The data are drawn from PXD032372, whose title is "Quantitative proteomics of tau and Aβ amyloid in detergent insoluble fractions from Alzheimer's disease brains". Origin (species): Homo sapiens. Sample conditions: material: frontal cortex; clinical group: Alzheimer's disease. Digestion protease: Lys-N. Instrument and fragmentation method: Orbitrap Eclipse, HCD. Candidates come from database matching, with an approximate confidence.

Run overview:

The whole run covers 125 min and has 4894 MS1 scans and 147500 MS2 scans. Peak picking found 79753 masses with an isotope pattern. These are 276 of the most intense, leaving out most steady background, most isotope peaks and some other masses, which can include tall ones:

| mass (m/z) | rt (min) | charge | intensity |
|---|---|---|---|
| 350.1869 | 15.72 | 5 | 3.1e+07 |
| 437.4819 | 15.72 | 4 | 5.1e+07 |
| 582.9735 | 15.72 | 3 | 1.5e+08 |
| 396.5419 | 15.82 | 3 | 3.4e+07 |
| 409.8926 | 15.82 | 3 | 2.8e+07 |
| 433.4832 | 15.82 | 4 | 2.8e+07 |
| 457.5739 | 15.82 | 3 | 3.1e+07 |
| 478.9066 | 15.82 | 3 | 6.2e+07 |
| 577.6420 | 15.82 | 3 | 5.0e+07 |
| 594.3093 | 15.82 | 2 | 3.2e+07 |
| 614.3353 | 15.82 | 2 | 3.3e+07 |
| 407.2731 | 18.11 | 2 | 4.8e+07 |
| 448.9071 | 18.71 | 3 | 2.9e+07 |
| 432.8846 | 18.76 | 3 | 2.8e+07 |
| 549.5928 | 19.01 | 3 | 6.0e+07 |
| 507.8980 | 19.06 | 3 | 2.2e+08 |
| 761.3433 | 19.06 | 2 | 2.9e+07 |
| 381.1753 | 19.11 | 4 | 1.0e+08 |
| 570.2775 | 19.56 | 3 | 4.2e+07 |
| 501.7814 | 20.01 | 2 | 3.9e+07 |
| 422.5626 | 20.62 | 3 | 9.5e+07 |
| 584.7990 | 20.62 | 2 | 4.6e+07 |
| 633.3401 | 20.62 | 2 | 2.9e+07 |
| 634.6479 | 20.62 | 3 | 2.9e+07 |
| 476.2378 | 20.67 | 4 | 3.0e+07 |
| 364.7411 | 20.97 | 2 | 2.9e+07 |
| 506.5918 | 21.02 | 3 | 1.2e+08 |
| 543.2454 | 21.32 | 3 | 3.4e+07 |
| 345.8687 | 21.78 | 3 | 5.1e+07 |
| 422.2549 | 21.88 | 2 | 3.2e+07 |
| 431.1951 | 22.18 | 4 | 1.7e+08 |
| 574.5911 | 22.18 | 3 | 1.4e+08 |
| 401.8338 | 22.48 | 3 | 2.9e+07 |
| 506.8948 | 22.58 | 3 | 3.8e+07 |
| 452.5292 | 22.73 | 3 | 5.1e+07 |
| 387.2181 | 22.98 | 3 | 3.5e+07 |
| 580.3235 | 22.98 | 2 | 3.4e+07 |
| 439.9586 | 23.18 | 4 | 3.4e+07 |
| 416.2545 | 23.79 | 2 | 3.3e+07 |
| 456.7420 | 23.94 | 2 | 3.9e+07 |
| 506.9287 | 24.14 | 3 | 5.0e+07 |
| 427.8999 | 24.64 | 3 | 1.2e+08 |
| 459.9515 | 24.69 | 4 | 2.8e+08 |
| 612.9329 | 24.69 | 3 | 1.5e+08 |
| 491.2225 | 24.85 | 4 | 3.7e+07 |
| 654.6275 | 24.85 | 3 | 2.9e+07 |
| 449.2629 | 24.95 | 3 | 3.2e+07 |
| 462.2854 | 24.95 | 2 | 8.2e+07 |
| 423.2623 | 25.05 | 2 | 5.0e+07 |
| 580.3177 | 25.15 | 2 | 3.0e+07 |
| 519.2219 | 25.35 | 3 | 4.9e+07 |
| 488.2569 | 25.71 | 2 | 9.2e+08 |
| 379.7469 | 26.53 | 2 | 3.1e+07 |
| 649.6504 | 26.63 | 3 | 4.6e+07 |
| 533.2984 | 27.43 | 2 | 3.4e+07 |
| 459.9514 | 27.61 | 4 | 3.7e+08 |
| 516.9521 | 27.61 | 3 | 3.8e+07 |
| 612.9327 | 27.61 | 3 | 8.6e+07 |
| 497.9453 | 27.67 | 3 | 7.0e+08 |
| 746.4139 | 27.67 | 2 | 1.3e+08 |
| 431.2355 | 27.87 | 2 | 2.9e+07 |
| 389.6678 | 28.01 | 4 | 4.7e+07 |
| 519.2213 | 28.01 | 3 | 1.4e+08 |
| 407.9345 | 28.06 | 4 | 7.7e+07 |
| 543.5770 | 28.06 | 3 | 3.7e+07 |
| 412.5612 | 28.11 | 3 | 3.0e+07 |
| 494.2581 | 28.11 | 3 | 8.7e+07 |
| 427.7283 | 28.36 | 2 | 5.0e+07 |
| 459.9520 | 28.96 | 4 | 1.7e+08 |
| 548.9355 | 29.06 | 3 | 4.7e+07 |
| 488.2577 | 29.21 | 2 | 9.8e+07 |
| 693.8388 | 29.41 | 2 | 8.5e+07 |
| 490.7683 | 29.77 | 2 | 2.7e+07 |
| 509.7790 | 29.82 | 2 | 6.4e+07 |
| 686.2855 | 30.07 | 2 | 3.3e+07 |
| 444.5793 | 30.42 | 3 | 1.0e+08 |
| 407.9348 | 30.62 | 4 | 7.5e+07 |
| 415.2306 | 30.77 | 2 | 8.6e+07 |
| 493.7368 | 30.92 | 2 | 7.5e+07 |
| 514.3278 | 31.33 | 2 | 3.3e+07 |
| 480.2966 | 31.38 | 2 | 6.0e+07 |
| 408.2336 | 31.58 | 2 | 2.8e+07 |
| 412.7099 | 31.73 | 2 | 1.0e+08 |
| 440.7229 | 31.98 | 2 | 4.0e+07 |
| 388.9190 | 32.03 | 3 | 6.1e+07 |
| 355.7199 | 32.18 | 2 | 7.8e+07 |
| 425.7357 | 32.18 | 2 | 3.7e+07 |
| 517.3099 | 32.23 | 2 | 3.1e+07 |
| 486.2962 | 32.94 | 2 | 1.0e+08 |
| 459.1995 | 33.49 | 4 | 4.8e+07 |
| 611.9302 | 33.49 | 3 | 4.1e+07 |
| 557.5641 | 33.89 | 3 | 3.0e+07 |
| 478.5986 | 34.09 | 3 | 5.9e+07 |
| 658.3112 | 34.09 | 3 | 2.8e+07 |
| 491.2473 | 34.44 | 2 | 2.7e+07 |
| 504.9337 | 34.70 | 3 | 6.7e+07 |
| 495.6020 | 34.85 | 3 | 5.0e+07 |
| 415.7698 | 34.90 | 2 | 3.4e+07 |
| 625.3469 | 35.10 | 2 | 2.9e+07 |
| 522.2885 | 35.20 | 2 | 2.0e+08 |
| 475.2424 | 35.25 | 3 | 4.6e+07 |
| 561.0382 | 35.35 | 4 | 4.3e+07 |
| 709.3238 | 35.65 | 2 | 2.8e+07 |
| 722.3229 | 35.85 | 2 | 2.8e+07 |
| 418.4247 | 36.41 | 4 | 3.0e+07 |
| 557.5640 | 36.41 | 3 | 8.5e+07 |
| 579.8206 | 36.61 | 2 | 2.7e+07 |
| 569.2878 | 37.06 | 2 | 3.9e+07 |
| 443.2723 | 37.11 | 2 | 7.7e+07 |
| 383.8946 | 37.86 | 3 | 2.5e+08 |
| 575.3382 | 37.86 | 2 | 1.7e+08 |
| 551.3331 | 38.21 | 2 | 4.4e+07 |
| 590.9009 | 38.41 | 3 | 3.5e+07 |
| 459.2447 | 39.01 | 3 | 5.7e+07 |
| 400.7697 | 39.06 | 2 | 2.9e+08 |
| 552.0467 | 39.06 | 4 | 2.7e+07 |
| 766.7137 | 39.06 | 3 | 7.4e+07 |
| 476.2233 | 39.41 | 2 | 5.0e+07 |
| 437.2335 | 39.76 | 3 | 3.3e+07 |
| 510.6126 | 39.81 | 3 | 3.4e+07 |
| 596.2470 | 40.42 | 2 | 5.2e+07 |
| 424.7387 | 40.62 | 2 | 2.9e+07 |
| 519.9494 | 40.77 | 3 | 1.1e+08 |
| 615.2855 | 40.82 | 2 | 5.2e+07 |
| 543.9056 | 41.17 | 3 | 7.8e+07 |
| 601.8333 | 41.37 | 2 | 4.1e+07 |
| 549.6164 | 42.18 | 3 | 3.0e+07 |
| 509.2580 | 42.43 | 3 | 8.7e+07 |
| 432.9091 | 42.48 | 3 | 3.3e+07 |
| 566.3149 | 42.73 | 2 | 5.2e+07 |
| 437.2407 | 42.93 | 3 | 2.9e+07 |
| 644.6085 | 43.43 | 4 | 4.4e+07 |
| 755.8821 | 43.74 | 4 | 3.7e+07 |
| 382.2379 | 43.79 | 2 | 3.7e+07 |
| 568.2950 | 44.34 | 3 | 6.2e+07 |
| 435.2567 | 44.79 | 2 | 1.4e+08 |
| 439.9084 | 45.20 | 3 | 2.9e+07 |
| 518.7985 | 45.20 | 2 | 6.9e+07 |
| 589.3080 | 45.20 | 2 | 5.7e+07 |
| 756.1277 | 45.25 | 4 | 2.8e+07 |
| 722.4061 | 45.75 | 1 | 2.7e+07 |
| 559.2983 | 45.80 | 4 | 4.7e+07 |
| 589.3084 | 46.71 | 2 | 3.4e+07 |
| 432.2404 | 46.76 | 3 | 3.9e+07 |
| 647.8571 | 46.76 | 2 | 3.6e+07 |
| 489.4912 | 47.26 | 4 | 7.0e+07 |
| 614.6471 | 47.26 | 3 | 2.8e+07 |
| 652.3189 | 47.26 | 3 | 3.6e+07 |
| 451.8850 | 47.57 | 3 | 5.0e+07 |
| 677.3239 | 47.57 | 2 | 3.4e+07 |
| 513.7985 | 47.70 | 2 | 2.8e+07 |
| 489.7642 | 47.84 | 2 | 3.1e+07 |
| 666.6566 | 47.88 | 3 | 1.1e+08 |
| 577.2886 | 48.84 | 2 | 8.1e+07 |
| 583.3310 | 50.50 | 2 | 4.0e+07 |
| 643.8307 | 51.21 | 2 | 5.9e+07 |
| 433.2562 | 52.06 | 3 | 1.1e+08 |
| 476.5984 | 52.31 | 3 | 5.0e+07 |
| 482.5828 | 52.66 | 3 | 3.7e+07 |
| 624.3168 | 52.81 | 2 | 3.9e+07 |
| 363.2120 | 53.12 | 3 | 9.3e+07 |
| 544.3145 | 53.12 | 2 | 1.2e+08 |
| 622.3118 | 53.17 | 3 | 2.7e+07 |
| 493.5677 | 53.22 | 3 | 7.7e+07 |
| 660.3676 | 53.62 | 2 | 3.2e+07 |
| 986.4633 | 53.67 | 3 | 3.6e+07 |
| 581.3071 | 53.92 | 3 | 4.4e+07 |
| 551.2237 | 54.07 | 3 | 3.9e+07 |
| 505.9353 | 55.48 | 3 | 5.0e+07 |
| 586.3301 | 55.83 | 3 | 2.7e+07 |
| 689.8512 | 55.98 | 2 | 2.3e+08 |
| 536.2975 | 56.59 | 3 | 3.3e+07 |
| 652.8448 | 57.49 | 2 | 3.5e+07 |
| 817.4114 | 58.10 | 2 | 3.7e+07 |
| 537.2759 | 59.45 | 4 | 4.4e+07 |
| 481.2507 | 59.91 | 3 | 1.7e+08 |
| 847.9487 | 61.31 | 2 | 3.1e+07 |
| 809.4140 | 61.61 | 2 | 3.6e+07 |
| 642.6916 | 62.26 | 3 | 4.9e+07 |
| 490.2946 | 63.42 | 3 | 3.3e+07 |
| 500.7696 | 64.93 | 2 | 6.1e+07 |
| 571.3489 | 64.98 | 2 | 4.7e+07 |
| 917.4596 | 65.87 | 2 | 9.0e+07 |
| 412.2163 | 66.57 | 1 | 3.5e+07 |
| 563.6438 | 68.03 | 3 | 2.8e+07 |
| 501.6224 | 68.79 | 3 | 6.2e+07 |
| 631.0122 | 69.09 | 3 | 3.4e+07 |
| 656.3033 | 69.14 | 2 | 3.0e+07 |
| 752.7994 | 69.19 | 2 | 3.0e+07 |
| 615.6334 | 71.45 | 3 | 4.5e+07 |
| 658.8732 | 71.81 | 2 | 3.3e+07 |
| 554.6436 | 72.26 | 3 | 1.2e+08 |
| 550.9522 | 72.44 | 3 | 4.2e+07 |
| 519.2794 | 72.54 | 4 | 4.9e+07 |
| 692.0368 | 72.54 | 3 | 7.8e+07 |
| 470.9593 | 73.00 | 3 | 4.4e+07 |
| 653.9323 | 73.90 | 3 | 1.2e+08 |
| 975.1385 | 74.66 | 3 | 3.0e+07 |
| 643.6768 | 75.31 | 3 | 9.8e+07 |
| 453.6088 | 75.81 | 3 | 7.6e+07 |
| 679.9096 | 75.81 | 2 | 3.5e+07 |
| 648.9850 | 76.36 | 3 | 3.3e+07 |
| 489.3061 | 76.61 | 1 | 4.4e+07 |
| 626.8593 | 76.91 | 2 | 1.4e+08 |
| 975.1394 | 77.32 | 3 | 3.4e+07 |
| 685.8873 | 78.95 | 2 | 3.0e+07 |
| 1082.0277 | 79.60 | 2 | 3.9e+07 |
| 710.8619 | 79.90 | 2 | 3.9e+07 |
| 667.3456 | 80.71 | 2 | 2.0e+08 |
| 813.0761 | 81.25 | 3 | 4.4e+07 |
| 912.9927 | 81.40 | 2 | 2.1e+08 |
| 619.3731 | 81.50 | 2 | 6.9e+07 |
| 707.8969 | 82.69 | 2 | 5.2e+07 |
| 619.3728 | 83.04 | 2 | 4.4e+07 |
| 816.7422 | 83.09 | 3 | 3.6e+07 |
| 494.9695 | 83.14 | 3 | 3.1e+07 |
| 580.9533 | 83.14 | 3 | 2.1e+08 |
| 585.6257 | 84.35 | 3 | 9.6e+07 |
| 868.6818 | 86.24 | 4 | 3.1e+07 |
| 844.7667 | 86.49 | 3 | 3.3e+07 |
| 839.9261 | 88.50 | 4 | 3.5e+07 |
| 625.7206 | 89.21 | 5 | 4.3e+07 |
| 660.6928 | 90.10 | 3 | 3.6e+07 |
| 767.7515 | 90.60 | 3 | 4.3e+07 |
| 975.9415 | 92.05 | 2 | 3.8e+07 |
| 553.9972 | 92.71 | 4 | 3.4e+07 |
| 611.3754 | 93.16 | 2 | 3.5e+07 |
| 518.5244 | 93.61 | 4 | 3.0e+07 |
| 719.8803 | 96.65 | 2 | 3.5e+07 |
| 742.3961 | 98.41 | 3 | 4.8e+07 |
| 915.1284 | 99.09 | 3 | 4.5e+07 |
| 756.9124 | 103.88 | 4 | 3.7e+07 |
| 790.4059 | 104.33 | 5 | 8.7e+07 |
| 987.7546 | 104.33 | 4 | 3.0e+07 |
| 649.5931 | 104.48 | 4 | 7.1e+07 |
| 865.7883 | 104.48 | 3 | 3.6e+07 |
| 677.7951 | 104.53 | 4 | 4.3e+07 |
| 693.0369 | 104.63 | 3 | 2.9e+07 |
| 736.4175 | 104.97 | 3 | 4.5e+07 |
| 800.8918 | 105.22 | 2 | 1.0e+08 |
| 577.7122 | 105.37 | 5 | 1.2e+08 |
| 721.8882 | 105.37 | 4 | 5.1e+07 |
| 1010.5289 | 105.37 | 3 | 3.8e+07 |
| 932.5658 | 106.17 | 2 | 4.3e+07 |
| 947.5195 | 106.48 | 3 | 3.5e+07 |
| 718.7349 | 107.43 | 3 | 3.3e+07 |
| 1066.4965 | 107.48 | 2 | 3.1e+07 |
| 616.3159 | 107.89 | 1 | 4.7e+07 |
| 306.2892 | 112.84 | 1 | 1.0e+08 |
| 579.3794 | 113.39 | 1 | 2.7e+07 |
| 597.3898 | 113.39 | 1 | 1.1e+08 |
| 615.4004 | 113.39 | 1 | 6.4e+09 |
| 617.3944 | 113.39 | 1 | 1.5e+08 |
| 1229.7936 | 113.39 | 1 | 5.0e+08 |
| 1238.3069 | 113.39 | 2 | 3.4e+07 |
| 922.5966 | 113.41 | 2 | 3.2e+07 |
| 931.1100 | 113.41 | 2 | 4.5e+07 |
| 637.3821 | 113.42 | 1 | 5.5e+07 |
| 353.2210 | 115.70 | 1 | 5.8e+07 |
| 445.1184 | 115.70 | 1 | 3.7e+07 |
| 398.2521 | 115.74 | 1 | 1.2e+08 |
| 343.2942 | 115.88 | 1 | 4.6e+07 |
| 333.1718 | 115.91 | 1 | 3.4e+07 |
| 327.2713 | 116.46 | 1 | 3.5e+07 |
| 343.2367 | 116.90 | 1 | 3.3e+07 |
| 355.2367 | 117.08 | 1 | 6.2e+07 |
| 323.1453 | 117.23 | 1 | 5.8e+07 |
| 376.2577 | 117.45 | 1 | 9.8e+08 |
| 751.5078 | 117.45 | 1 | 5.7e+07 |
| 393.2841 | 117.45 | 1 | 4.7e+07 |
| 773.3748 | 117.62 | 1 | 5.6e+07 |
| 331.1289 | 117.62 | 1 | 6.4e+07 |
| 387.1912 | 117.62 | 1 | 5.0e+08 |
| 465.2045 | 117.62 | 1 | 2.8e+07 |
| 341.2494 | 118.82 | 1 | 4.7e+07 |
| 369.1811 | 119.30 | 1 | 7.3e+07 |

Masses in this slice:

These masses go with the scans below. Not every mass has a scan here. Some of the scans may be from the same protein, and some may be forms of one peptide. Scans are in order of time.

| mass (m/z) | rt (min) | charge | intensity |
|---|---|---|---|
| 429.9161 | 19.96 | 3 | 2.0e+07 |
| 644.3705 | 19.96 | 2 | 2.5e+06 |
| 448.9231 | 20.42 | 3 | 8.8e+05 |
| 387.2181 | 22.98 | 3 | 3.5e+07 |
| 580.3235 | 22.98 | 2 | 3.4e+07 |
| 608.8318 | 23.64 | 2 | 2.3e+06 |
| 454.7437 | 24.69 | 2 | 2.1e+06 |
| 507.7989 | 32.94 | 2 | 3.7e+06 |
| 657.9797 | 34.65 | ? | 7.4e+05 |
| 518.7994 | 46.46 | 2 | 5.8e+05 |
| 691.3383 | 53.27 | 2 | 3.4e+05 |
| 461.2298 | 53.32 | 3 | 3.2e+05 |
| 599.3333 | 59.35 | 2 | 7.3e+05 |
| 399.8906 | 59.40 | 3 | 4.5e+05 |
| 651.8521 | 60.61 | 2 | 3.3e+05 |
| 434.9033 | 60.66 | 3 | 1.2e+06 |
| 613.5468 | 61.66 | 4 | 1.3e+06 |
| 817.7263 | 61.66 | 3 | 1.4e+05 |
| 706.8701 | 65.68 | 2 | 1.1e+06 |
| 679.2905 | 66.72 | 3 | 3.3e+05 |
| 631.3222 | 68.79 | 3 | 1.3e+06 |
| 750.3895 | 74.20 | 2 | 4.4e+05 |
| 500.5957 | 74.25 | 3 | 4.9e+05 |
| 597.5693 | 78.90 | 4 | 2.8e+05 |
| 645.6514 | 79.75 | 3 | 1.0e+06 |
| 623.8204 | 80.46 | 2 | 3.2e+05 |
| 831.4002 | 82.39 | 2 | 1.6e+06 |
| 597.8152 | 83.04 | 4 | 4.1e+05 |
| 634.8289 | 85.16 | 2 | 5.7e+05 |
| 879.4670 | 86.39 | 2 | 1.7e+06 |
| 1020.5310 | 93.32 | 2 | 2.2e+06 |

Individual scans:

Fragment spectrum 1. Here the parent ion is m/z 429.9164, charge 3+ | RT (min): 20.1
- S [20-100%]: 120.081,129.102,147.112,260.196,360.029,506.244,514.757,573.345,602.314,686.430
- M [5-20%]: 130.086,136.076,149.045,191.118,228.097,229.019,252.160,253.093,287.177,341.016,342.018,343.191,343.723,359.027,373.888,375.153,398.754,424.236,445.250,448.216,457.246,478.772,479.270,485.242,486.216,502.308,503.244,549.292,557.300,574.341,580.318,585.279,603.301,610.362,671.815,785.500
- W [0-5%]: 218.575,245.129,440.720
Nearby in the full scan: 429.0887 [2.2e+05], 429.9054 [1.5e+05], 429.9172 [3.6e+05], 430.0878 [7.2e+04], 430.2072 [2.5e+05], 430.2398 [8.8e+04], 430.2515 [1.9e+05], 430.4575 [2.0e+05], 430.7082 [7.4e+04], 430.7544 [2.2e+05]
Shortlist:
  KSSAEVIAQARK (0.99)
Annotation:
* 129.102 = y1-H2O
* 130.086 = y1-NH3
* 147.112 = y1
* 287.177 = y5(2+)
* 343.723 = y6(2+)
* 375.153 = SSAE internal
* 424.236 = prec-NH3(3+)
* 486.216 = b5-NH3
* 502.308 = y4
* 503.244 = b5
* 573.345 = y5
* 580.318 = y11(2+)
* 585.279 = b6-NH3
* 602.314 = b6
* 686.430 = y6
* 785.500 = y7

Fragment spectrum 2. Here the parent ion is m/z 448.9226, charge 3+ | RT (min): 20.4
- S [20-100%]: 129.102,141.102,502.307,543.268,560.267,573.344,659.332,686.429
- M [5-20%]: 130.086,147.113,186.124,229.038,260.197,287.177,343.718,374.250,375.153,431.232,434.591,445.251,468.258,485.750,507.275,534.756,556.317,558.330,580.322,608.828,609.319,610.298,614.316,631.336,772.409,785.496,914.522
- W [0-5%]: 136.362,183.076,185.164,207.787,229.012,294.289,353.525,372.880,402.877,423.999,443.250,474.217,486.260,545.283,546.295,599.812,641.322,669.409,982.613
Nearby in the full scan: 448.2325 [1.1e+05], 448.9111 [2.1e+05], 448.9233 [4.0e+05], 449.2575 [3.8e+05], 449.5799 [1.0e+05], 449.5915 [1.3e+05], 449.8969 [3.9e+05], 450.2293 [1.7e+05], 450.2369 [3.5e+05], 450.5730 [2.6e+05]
Shortlist:
  K(cam)SSAEVIAQARK (0.40)
  (cam)-KSSAEVIAQARK (0.35)
  KSSAE(cam)VIAQARK (0.10)
  none of these (0.15)
Annotation for the first candidate:
* 129.102 = y1-H2O
* 130.086 = y1-NH3
* 147.113 = y1
* 287.177 = y5(2+)
* 343.718 = y6(2+)
* 374.250 = y3
* 443.250 = prec-NH3(3+)
* 486.260 = b9(2+)
* 502.307 = y4
* 556.317 = y5-NH3
* 560.267 = b5
* 573.344 = y5
* 580.322 = y11(2+)
* 631.336 = a6
* 641.322 = b6-H2O
* 659.332 = b6
* 669.409 = y6-NH3
* 686.429 = y6
* 772.409 = b7
* 785.496 = y7

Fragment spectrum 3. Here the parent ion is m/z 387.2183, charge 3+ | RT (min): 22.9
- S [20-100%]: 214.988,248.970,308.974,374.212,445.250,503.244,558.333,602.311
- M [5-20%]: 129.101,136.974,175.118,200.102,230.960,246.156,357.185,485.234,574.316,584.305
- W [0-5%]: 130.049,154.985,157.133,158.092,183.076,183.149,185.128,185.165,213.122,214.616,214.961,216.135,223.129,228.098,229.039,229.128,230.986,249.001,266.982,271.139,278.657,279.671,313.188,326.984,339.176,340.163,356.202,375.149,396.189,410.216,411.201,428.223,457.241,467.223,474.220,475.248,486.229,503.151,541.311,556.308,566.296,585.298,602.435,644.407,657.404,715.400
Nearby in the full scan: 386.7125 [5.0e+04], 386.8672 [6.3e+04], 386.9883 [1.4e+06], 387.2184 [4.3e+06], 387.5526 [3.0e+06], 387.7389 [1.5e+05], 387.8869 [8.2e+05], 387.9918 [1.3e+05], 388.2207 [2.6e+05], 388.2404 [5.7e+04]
Against scan 1, the neutral mass is about 128.09 Da lighter. Shared peaks include that scan's b5 and b6. Shifted by that mass, divided by the ion's charge: scan 1's y4 to 374.212 (y3 here), y5 to 445.250 (y4 here), y5(2+) to 223.129 (y4(2+) here), y6 to 558.333 (y5 here), y6(2+) to 279.671 (y5(2+) here).
Shortlist:
  KSSAEVIAQAR (0.99)
Annotation:
* 157.133 = IA-CO internal
* 158.092 = y1-NH3
* 175.118 = y1
* 185.128 = IA internal
* 200.102 = AQ internal
* 214.616 = y4-NH3(2+)
* 216.135 = b2
* 223.129 = y4(2+)
* 229.128 = y2-NH3
* 246.156 = y2
* 271.139 = AQA internal
* 279.671 = y5(2+)
* 313.188 = IAQ internal
* 356.202 = y3-H2O
* 357.185 = y3-NH3
* 374.212 = y3
* 375.149 = SSAE internal
* 428.223 = y4-NH3
* 445.250 = y4
* 475.248 = a5
* 485.234 = b5-H2O
* 503.244 = b5
* 541.311 = y5-NH3
* 558.333 = y5
* 574.316 = a6
* 584.305 = b6-H2O
* 602.311 = b6
* 657.404 = y6
* 715.400 = b7

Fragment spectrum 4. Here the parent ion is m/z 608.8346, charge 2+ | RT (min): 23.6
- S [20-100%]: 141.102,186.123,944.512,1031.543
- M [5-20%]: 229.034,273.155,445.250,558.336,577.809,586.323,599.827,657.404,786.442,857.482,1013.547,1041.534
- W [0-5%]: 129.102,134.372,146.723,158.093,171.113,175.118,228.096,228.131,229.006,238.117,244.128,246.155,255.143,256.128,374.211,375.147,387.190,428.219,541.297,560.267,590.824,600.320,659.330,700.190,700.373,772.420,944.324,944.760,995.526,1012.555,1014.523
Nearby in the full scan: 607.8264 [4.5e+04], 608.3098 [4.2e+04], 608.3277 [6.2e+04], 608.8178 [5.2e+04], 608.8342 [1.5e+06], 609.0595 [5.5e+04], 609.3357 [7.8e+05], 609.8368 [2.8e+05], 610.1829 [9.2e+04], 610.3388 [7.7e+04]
Compared with scan 3, this peptide measures about 57.02 Da heavier. Recurring here: that scan's y1, y2, y3, y4, y5 and y6. Shifted by that mass: scan 3's b2 to 273.155, b5 to 560.267, b6 to 659.330, b7 to 772.420.
Shortlist:
  (cam)-KSSAEVIAQAR (0.65)
  K(cam)SSAEVIAQAR (0.25)
Annotation for the first candidate:
* 158.093 = y1-NH3
* 175.118 = y1
* 186.123 = b1
* 246.155 = y2
* 255.143 = b2-H2O
* 256.128 = b2-NH3
* 273.155 = b2
* 374.211 = y3
* 375.147 = SSAE internal
* 428.219 = y4-NH3
* 445.250 = y4
* 558.336 = y5
* 560.267 = b5
* 599.827 = prec-H2O(2+)
* 600.320 = prec-NH3(2+)
* 657.404 = y6
* 659.330 = b6
* 772.420 = b7
* 786.442 = y7
* 857.482 = y8
* 944.512 = y9
* 1014.523 = y10-NH3
* 1031.543 = y10

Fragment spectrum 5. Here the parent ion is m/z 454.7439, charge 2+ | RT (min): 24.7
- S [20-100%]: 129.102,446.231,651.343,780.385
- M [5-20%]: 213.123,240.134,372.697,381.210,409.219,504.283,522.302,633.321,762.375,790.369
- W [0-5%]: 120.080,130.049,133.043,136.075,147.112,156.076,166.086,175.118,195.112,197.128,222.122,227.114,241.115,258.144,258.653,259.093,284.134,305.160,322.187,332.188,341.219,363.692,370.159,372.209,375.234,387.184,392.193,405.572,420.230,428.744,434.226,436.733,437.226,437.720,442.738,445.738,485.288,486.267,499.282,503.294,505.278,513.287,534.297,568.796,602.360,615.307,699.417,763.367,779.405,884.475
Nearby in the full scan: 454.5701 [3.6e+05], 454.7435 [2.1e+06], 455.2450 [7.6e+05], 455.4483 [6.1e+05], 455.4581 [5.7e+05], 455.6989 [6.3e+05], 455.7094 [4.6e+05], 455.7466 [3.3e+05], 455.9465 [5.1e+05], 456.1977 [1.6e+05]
Shortlist:
  KEEISRF (0.99)
Annotation:
* 120.080 = Imm-F
* 166.086 = y1
* 240.134 = b2-H2O
* 241.115 = b2-NH3
* 258.144 = b2
* 259.093 = EE internal
* 305.160 = y2-NH3
* 322.187 = y2
* 363.692 = b6-NH3(2+)
* 370.159 = b3-NH3
* 372.209 = b6(2+)
* 387.184 = b3
* 392.193 = y3-NH3
* 409.219 = y3
* 445.738 = prec-H2O(2+)
* 446.231 = prec-NH3(2+)
* 486.267 = EISR internal
* 505.278 = y4-NH3
* 522.302 = y4
* 651.343 = y5
* 762.375 = y6-H2O
* 780.385 = y6

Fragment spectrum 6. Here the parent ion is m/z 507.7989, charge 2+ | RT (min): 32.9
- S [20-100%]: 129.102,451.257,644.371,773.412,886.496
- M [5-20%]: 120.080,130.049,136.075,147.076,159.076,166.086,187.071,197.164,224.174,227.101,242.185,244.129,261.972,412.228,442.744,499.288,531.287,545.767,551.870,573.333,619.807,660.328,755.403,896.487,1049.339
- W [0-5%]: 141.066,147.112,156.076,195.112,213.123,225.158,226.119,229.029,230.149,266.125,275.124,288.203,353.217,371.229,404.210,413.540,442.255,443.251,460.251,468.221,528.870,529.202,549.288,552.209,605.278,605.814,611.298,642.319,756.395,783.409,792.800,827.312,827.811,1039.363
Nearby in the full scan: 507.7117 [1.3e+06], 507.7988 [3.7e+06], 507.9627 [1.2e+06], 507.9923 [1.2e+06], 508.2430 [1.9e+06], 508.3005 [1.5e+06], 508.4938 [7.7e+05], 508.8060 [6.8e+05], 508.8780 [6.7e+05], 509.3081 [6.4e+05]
Shortlist:
  KLEAGVERI (0.99)
Annotation:
* 213.123 = b4-NH3(2+)
* 224.174 = b2-H2O
* 225.158 = b2-NH3
* 242.185 = b2
* 288.203 = y2
* 353.217 = b3-H2O
* 371.229 = b3
* 442.255 = b8(2+)
* 499.288 = b5
* 573.333 = y5
* 644.371 = y6
* 755.403 = y7-H2O
* 756.395 = y7-NH3
* 773.412 = y7
* 886.496 = y8

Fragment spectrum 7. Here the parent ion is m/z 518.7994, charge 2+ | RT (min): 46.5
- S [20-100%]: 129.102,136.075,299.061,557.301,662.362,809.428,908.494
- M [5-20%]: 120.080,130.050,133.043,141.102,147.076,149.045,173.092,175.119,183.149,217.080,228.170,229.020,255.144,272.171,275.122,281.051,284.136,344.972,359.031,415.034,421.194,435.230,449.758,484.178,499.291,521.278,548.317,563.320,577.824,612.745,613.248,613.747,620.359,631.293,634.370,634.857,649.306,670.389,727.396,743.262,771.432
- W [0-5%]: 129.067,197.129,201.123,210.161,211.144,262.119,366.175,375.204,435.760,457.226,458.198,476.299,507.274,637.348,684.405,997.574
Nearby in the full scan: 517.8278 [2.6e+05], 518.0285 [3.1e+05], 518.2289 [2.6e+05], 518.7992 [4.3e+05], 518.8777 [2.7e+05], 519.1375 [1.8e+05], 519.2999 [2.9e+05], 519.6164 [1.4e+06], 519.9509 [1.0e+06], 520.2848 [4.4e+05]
Shortlist:
  KVFNLYPR (0.99)
Annotation:
* 120.080 = Imm-F
* 136.075 = Imm-Y
* 175.119 = y1
* 210.161 = b2-H2O
* 211.144 = b2-NH3
* 228.170 = b2
* 255.144 = y2-NH3
* 272.171 = y2
* 375.204 = FNL internal
* 435.230 = y3
* 548.317 = y4
* 662.362 = y5
* 809.428 = y6
* 908.494 = y7

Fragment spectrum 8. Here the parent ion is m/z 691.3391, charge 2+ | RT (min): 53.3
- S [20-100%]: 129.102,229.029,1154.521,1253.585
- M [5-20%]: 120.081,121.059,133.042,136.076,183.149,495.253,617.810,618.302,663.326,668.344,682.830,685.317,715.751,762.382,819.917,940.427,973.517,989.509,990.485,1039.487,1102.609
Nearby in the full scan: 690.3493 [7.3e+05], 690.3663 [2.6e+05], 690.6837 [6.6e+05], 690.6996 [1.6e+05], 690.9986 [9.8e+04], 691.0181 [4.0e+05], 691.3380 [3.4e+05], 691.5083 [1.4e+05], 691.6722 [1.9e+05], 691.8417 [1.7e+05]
Shortlist:
  KVDVFREDLC(cam)T (0.99)
Annotation:
* 120.081 = Imm-F
* 133.042 = Imm-C(cam)
* 495.253 = b8(2+)
* 682.830 = prec-NH3(2+)
* 940.427 = y7
* 989.509 = b8
* 1039.487 = y8
* 1102.609 = b9
* 1154.521 = y9
* 1253.585 = y10

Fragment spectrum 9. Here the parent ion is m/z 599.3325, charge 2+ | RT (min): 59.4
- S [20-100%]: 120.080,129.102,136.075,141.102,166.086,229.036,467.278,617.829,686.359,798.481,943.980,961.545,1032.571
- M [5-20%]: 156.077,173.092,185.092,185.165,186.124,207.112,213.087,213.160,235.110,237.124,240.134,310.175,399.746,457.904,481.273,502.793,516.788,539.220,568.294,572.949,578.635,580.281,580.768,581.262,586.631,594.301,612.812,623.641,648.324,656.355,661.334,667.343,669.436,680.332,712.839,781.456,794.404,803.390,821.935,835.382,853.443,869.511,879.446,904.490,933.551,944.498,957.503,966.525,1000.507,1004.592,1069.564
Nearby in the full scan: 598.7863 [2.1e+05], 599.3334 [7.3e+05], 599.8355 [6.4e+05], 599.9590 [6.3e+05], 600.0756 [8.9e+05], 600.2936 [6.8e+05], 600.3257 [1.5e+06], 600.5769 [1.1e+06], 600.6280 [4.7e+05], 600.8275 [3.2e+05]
Shortlist:
  KSLRIAEYAF (0.99)
Annotation:
* 120.080 = Imm-F
* 136.075 = Imm-Y
* 166.086 = y1
* 237.124 = y2
* 399.746 = b7(2+)
* 481.273 = b8(2+)
* 516.788 = b9(2+)
* 669.436 = b6
* 781.456 = b7-NH3
* 798.481 = b7
* 933.551 = a8
* 961.545 = b8
* 1032.571 = b9
* 1069.564 = y9

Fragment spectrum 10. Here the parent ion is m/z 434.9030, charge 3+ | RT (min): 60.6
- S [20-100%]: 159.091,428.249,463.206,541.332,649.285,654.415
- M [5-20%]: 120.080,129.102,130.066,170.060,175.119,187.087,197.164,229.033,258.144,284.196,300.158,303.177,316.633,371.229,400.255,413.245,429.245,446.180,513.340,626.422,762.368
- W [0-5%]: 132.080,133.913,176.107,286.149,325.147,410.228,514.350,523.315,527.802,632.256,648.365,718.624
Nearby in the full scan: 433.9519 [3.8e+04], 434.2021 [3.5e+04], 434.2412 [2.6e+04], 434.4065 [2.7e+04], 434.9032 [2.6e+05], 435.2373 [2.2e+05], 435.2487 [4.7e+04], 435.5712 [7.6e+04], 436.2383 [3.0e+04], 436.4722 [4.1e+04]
Shortlist:
  KEGLLLWC(cam)QR (0.99)
Annotation:
* 159.091 = Imm-W
* 175.119 = y1
* 258.144 = b2
* 284.196 = GLL internal
* 286.149 = y2-NH3
* 303.177 = y2
* 316.633 = y4-NH3(2+)
* 325.147 = y4(2+)
* 400.255 = a4
* 428.249 = b4
* 446.180 = y3-NH3
* 463.206 = y3
* 513.340 = a5
* 541.332 = b5
* 626.422 = a6
* 632.256 = y4-NH3
* 649.285 = y4
* 654.415 = b6
* 762.368 = y5

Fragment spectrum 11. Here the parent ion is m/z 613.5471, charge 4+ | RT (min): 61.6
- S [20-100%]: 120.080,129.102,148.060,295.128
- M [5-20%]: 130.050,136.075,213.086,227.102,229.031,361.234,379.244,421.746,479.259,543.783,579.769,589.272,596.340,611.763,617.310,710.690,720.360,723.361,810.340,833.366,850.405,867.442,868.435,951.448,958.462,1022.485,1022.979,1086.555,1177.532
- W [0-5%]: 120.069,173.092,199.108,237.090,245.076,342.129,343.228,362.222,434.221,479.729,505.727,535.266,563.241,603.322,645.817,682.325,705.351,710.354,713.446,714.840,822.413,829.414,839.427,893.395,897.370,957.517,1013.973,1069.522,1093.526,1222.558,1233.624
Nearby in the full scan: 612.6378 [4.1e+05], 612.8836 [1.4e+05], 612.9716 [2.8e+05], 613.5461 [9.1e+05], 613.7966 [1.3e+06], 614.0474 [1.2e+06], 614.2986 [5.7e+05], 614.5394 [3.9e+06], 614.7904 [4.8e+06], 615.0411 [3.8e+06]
Shortlist:
  KLHPEDFPEEDKKTYGEIFE (0.90)
Annotation:
* 120.080 = Imm-F
* 130.050 = y1-H2O
* 136.075 = Imm-Y
* 148.060 = y1
* 199.108 = PE-CO internal
* 227.102 = PE internal
* 245.076 = ED internal
* 295.128 = y2
* 342.129 = PED internal
* 361.234 = b3-H2O
* 362.222 = b3-NH3
* 379.244 = b3
* 434.221 = b7(2+)
* 720.360 = b6
* 850.405 = b7-NH3
* 867.442 = b7
* 1013.973 = b17-NH3(2+)
* 1022.485 = b17(2+)
* 1022.979 = b17(2+) M+1
* 1093.526 = b9
* 1222.558 = b10
Looks chimeric with: KLRFPAEDEFPDLSAHNNHM(ox)A/4 at m/z 614.54, with y2 237.090, b6 713.446, b8 957.517, b9 1086.555, b10 1233.624

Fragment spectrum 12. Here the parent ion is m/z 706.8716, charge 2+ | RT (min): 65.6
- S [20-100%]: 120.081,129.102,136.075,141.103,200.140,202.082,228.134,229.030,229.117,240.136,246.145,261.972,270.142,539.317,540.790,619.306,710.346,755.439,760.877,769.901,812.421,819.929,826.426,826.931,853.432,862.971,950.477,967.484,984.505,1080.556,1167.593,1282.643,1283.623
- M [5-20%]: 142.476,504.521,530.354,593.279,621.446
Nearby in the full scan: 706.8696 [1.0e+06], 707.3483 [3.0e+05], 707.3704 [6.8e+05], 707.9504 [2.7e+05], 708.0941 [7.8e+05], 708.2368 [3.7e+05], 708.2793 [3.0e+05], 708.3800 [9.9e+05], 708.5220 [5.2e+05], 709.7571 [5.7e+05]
Shortlist:
  KEPALNEANLSNL (0.90)
Annotation:
* 228.134 = y2-H2O
* 229.117 = y2-NH3
* 240.136 = b2-H2O
* 246.145 = y2
* 539.317 = b5
* 540.790 = b10(2+)
* 853.432 = b8
* 967.484 = b9
* 1080.556 = b10
* 1167.593 = b11

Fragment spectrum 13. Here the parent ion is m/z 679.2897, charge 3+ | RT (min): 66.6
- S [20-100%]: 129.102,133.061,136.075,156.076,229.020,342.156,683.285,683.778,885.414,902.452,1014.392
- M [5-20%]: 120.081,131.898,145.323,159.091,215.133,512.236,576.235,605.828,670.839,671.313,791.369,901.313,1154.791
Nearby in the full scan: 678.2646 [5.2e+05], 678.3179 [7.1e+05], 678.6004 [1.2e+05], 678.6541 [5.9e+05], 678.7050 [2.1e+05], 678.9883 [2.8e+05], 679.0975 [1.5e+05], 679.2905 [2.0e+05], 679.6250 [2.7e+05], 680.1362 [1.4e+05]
Shortlist:
  KSC(cam)C(cam)DYSLHVDISEWH (0.90)
Annotation:
* 136.075 = Imm-Y
* 156.076 = y1
* 159.091 = Imm-W
* 342.156 = y2
* 576.235 = b9(2+)
* 671.313 = y5
* 683.285 = b11(2+)
* 885.414 = y7
* 901.313 = b7
* 1014.392 = b8

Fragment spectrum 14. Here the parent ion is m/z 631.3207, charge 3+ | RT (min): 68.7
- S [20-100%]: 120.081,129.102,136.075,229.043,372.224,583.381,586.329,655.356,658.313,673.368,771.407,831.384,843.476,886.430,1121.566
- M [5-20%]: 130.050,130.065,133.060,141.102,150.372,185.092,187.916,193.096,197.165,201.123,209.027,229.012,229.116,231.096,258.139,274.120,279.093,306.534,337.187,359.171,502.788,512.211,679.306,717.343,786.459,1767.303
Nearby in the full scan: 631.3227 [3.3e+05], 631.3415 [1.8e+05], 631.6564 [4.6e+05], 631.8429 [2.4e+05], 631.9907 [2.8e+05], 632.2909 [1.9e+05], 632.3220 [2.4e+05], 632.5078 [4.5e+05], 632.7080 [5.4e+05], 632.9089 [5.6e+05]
Shortlist:
  KAC(cam)LISLGYDIGNDPQK (0.99)
Annotation:
* 129.102 = y1-H2O
* 136.075 = Imm-Y
* 201.123 = IS internal
* 229.116 = DI internal
* 274.120 = C(cam)L internal
* 337.187 = b6(2+)
* 372.224 = y3
* 586.329 = b5
* 655.356 = b6-H2O
* 658.313 = y6
* 673.368 = b6
* 771.407 = y7
* 786.459 = b7
* 843.476 = b8
* 886.430 = y8
* 1121.566 = b10

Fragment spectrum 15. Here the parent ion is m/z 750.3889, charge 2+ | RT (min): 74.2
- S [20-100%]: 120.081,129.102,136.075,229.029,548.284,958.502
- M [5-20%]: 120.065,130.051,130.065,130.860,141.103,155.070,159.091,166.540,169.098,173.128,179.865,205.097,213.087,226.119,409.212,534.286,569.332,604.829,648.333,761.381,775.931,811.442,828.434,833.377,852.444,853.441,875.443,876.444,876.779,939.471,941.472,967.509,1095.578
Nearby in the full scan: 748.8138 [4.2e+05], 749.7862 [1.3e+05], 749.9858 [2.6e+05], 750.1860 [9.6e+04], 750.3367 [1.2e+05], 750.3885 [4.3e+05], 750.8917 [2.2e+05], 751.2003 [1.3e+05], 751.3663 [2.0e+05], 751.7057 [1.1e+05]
Shortlist:
  KNVNIQNFHISW (0.99)
Annotation:
* 120.081 = Imm-F
* 159.091 = Imm-W
* 205.097 = y1
* 226.119 = b2-NH3
* 548.284 = b9(2+)
* 569.332 = b5
* 604.829 = b10(2+)
* 811.442 = b7
* 941.472 = b8-NH3
* 958.502 = b8
* 1095.578 = b9

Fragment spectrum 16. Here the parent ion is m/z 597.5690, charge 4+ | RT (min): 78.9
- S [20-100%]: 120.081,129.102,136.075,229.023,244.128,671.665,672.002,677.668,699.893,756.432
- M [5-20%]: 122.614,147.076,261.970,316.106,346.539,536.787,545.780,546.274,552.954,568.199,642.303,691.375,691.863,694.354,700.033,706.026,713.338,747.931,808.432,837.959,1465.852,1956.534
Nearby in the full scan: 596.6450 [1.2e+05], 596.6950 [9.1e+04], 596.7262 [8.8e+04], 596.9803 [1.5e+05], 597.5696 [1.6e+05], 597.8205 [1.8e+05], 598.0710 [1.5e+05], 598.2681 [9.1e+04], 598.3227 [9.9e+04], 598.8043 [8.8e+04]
Shortlist:
  KSRNNILRTSLDLYANVIHC(cam) (0.90)
Annotation:
* 136.075 = Imm-Y
* 316.106 = y2
* 642.303 = y5
* 691.375 = b12-NH3(2+)
* 699.893 = b12(2+)
* 713.338 = y6
* 756.432 = b13(2+)
* 837.959 = b14(2+)

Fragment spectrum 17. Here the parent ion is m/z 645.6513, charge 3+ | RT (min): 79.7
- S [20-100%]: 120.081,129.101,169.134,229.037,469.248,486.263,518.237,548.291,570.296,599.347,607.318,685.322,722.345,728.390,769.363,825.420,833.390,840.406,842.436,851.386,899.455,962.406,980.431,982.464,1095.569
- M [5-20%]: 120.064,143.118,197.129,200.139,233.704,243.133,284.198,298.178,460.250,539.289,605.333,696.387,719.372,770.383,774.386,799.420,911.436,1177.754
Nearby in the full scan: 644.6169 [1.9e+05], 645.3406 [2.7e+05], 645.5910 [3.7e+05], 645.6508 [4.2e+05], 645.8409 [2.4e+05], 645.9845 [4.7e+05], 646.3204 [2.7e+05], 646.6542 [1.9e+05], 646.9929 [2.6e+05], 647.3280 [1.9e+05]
Shortlist:
  KAGTQIENIEEDFRDGL (0.99)
Annotation:
* 120.081 = b3-H2O(2+)
* 200.139 = b2
* 243.133 = IE internal
* 460.250 = y4
* 486.263 = b5
* 599.347 = b6
* 607.318 = y5
* 722.345 = y6
* 728.390 = b7
* 842.436 = b8
* 851.386 = y7
* 980.431 = y8

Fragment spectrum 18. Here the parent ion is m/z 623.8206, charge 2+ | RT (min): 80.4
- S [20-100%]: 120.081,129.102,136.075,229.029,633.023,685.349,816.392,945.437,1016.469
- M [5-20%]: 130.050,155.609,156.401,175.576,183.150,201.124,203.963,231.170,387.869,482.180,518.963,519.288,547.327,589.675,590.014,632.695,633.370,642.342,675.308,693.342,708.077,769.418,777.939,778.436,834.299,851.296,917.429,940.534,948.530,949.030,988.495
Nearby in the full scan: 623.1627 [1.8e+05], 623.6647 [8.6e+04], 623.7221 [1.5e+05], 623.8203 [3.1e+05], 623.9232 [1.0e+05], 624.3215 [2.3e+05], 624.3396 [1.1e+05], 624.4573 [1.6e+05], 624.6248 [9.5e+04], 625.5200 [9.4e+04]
Shortlist:
  KGIQEEMEALV (0.90)
Annotation:
* 231.170 = y2
* 685.349 = b6
* 816.392 = b7
* 945.437 = b8
* 1016.469 = b9

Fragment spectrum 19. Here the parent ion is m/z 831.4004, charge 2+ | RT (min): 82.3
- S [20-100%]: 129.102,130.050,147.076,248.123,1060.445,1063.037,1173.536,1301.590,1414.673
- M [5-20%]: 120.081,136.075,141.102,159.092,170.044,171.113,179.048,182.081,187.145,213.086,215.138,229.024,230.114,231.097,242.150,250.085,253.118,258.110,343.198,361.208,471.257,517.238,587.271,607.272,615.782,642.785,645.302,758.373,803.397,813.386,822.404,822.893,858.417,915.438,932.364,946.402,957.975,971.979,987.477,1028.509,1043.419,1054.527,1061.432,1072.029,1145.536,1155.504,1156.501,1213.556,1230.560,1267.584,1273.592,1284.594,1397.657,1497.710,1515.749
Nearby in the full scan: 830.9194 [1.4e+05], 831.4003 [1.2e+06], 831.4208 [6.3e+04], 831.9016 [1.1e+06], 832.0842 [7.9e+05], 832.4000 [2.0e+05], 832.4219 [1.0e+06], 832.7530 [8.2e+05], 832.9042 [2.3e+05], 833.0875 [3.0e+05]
Shortlist:
  KIC(cam)DQWDNLGALTQ (0.99)
Annotation:
* 130.050 = y1-NH3
* 147.076 = y1
* 159.092 = Imm-W
* 171.113 = LG internal
* 187.145 = LT-CO internal
* 215.138 = LT internal
* 230.114 = y2-H2O
* 231.097 = y2-NH3
* 242.150 = LGA internal
* 248.123 = y2
* 343.198 = y3-H2O
* 361.208 = y3
* 471.257 = y5-H2O
* 517.238 = b4
* 587.271 = b9(2+)
* 607.272 = b10-NH3(2+)
* 615.782 = b10(2+)
* 642.785 = b11-NH3(2+)
* 645.302 = b5
* 758.373 = b13(2+)
* 822.404 = prec-H2O(2+)
* 822.893 = prec-NH3(2+)
* 946.402 = b7
* 1043.419 = b8-NH3
* 1060.445 = b8
* 1145.536 = y10
* 1155.504 = b9-H2O
* 1156.501 = b9-NH3
* 1173.536 = b9
* 1230.560 = b10
* 1273.592 = a11
* 1301.590 = b11
* 1397.657 = b12-NH3
* 1414.673 = b12
* 1497.710 = b13-H2O
* 1515.749 = b13

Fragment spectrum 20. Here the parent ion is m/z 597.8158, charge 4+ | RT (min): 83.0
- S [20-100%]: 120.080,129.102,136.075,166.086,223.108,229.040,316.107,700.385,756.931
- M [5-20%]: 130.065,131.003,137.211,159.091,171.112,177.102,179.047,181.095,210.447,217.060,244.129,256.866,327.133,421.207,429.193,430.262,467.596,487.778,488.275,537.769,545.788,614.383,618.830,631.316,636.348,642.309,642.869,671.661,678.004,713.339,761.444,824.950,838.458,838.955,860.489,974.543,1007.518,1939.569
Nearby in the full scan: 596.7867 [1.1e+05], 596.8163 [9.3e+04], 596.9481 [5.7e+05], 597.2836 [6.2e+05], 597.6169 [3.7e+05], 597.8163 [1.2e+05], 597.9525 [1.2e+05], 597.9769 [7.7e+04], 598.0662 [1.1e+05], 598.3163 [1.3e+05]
Compared with scan 16, this peptide measures about 0.99 Da heavier. Shared peaks include that scan's y2, y5 and y6. Shifted by that mass, divided by the ion's charge: that scan's b12(2+) to 700.385, b13(2+) to 756.931, b14(2+) to 838.458.
Shortlist:
  KSRN(deam)NILRTSLDLYANVIHC(cam) (0.55)
  KSRNN(deam)ILRTSLDLYANVIHC(cam) (0.30)
  none of these (0.15)
Annotation for the first candidate:
* 136.075 = Imm-Y
* 179.047 = y1
* 316.107 = y2
* 429.193 = y3
* 642.309 = y5
* 642.869 = b11(2+)
* 700.385 = b12(2+)
* 713.339 = y6
* 756.931 = b13(2+)
* 838.458 = b14(2+)
* 838.955 = b14(2+) M+1

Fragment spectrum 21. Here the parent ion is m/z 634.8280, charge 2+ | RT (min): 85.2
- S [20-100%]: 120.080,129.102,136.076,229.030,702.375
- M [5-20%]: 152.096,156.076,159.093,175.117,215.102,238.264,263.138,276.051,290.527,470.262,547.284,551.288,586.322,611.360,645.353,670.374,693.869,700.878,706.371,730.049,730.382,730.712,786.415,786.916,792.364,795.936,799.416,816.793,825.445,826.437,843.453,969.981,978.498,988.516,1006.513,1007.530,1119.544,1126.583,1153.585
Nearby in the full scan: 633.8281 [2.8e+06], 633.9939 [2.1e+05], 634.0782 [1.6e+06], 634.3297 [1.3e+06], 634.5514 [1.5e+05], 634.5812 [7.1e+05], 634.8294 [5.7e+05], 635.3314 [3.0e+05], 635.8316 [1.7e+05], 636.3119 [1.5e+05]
Shortlist:
  KTENLLGSYFP (0.90)
Annotation:
* 120.080 = Imm-F
* 136.076 = Imm-Y
* 263.138 = y2
* 470.262 = ENLL internal
* 586.322 = b5
* 825.445 = b8-H2O
* 826.437 = b8-NH3
* 843.453 = b8
* 988.516 = b9-H2O
* 1006.513 = b9
* 1153.585 = b10

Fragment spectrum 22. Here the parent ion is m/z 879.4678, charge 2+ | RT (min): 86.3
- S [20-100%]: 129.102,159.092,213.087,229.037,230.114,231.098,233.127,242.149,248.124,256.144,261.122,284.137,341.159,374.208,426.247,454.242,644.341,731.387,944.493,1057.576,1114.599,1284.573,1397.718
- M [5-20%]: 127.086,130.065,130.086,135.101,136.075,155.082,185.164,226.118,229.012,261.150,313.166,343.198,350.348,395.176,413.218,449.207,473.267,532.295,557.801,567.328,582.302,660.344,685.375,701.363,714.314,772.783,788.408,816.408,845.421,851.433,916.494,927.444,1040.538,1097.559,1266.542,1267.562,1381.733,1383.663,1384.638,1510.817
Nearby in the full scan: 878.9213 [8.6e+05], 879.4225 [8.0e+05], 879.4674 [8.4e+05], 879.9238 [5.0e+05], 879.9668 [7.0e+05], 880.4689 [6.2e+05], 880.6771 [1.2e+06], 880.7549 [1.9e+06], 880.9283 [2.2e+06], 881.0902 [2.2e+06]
Shortlist:
  KQFGAQANVIGPWIQT (0.99)
Annotation:
* 127.086 = GP-CO internal
* 155.082 = GP internal
* 159.092 = Imm-W
* 230.114 = y2-H2O
* 231.098 = y2-NH3
* 242.149 = IQ internal
* 248.124 = y2
* 256.144 = PW-CO internal
* 284.137 = PW internal
* 341.159 = GPW internal
* 343.198 = y3-H2O
* 454.242 = IGPW internal
* 532.295 = b5
* 557.801 = b11(2+)
* 644.341 = y5
* 660.344 = b6
* 701.363 = y6
* 731.387 = b7
* 845.421 = b8
* 916.494 = a9
* 944.493 = b9
* 1040.538 = b10-NH3
* 1057.576 = b10
* 1097.559 = b11-NH3
* 1114.599 = b11
* 1397.718 = b13
* 1510.817 = b14

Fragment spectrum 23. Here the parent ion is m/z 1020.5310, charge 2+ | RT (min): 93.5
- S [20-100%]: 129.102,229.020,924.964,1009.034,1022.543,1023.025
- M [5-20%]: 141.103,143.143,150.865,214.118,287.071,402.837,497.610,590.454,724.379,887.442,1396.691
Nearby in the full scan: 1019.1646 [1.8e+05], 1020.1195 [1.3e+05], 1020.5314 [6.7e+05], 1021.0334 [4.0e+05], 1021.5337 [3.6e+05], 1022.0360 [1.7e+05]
Shortlist: unidentified

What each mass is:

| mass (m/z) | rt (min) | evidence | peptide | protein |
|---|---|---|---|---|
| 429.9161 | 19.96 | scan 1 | KSSAEVIAQARK | DPYSL2 |
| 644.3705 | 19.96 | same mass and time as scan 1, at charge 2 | KSSAEVIAQARK | DPYSL2 |
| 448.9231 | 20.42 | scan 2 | K(cam)SSAEVIAQARK (site uncertain) | DPYSL2 |
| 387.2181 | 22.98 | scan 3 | KSSAEVIAQAR | DPYSL2 |
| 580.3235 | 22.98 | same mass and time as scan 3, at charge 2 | KSSAEVIAQAR | DPYSL2 |
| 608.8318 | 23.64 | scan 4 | (cam)-KSSAEVIAQAR (site uncertain) | DPYSL2 |
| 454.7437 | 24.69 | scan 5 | KEEISRF | TFAM |
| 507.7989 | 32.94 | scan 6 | KLEAGVERI | GNG10 |
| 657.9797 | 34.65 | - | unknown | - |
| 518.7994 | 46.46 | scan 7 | KVFNLYPR | DPYSL2 |
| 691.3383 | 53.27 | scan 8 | KVDVFREDLC(cam)T | PSME1 |
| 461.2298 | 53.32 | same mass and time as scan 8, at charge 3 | KVDVFREDLC(cam)T | PSME1 |
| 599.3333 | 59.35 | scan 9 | KSLRIAEYAF | IDH3G |
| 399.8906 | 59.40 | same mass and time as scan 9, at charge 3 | KSLRIAEYAF | IDH3G |
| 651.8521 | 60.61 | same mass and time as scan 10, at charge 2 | KEGLLLWC(cam)QR | ACTN1 (or a close relative) |
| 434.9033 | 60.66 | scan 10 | KEGLLLWC(cam)QR | ACTN1 (or a close relative) |
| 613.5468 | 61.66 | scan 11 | KLHPEDFPEEDKKTYGEIFE | NDUFC2 |
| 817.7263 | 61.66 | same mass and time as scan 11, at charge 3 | KLHPEDFPEEDKKTYGEIFE | NDUFC2 |
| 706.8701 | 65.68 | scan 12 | KEPALNEANLSNL | PSME1 |
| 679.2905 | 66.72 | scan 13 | KSC(cam)C(cam)DYSLHVDISEWH | DPYSL2 |
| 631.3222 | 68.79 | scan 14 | KAC(cam)LISLGYDIGNDPQK | a variant or close relative of ACTN1 |
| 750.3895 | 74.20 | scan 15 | KNVNIQNFHISW | ACTN1 |
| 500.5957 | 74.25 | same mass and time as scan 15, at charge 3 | KNVNIQNFHISW | ACTN1 |
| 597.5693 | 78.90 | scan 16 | KSRNNILRTSLDLYANVIHC(cam) | IDH3G |
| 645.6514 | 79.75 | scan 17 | KAGTQIENIEEDFRDGL | ACTN1 |
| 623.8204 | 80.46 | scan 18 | KGIQEEMEALV | DPYSL2 |
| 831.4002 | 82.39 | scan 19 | KIC(cam)DQWDNLGALTQ | ACTN1 |
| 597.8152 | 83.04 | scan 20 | KSRN(deam)NILRTSLDLYANVIHC(cam) (site uncertain) | IDH3G |
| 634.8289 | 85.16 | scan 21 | KTENLLGSYFP | PSME1 |
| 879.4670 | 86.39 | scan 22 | KQFGAQANVIGPWIQT | ACTN1 |
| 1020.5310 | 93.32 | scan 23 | unknown | - |

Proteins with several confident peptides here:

- Scans 1, 2, 3, 4, 7, 13 and 18: 5 peptides of Dihydropyrimidinase-related protein 2 (DPYSL2, Q16555). These scans cover residues 130-156, 258-269 and 390-397 of its 572 residues.
- Scans 8, 12 and 21: 3 peptides of Proteasome activator complex subunit 1 (PSME1, Q06323). These scans cover residues 13-34 and 45-57 of its 249 residues.
- Scans 9, 16 and 20: 2 peptides of Isocitrate dehydrogenase [NAD] subunit gamma, mitochondrial (IDH3G, P51553). These scans cover residues 129-148 and 196-205 of its 393 residues.
- Scans 10, 14, 15, 17, 19 and 22: 6 peptides of Alpha-actinin-1 (ACTN1, P12814) or of its close relatives.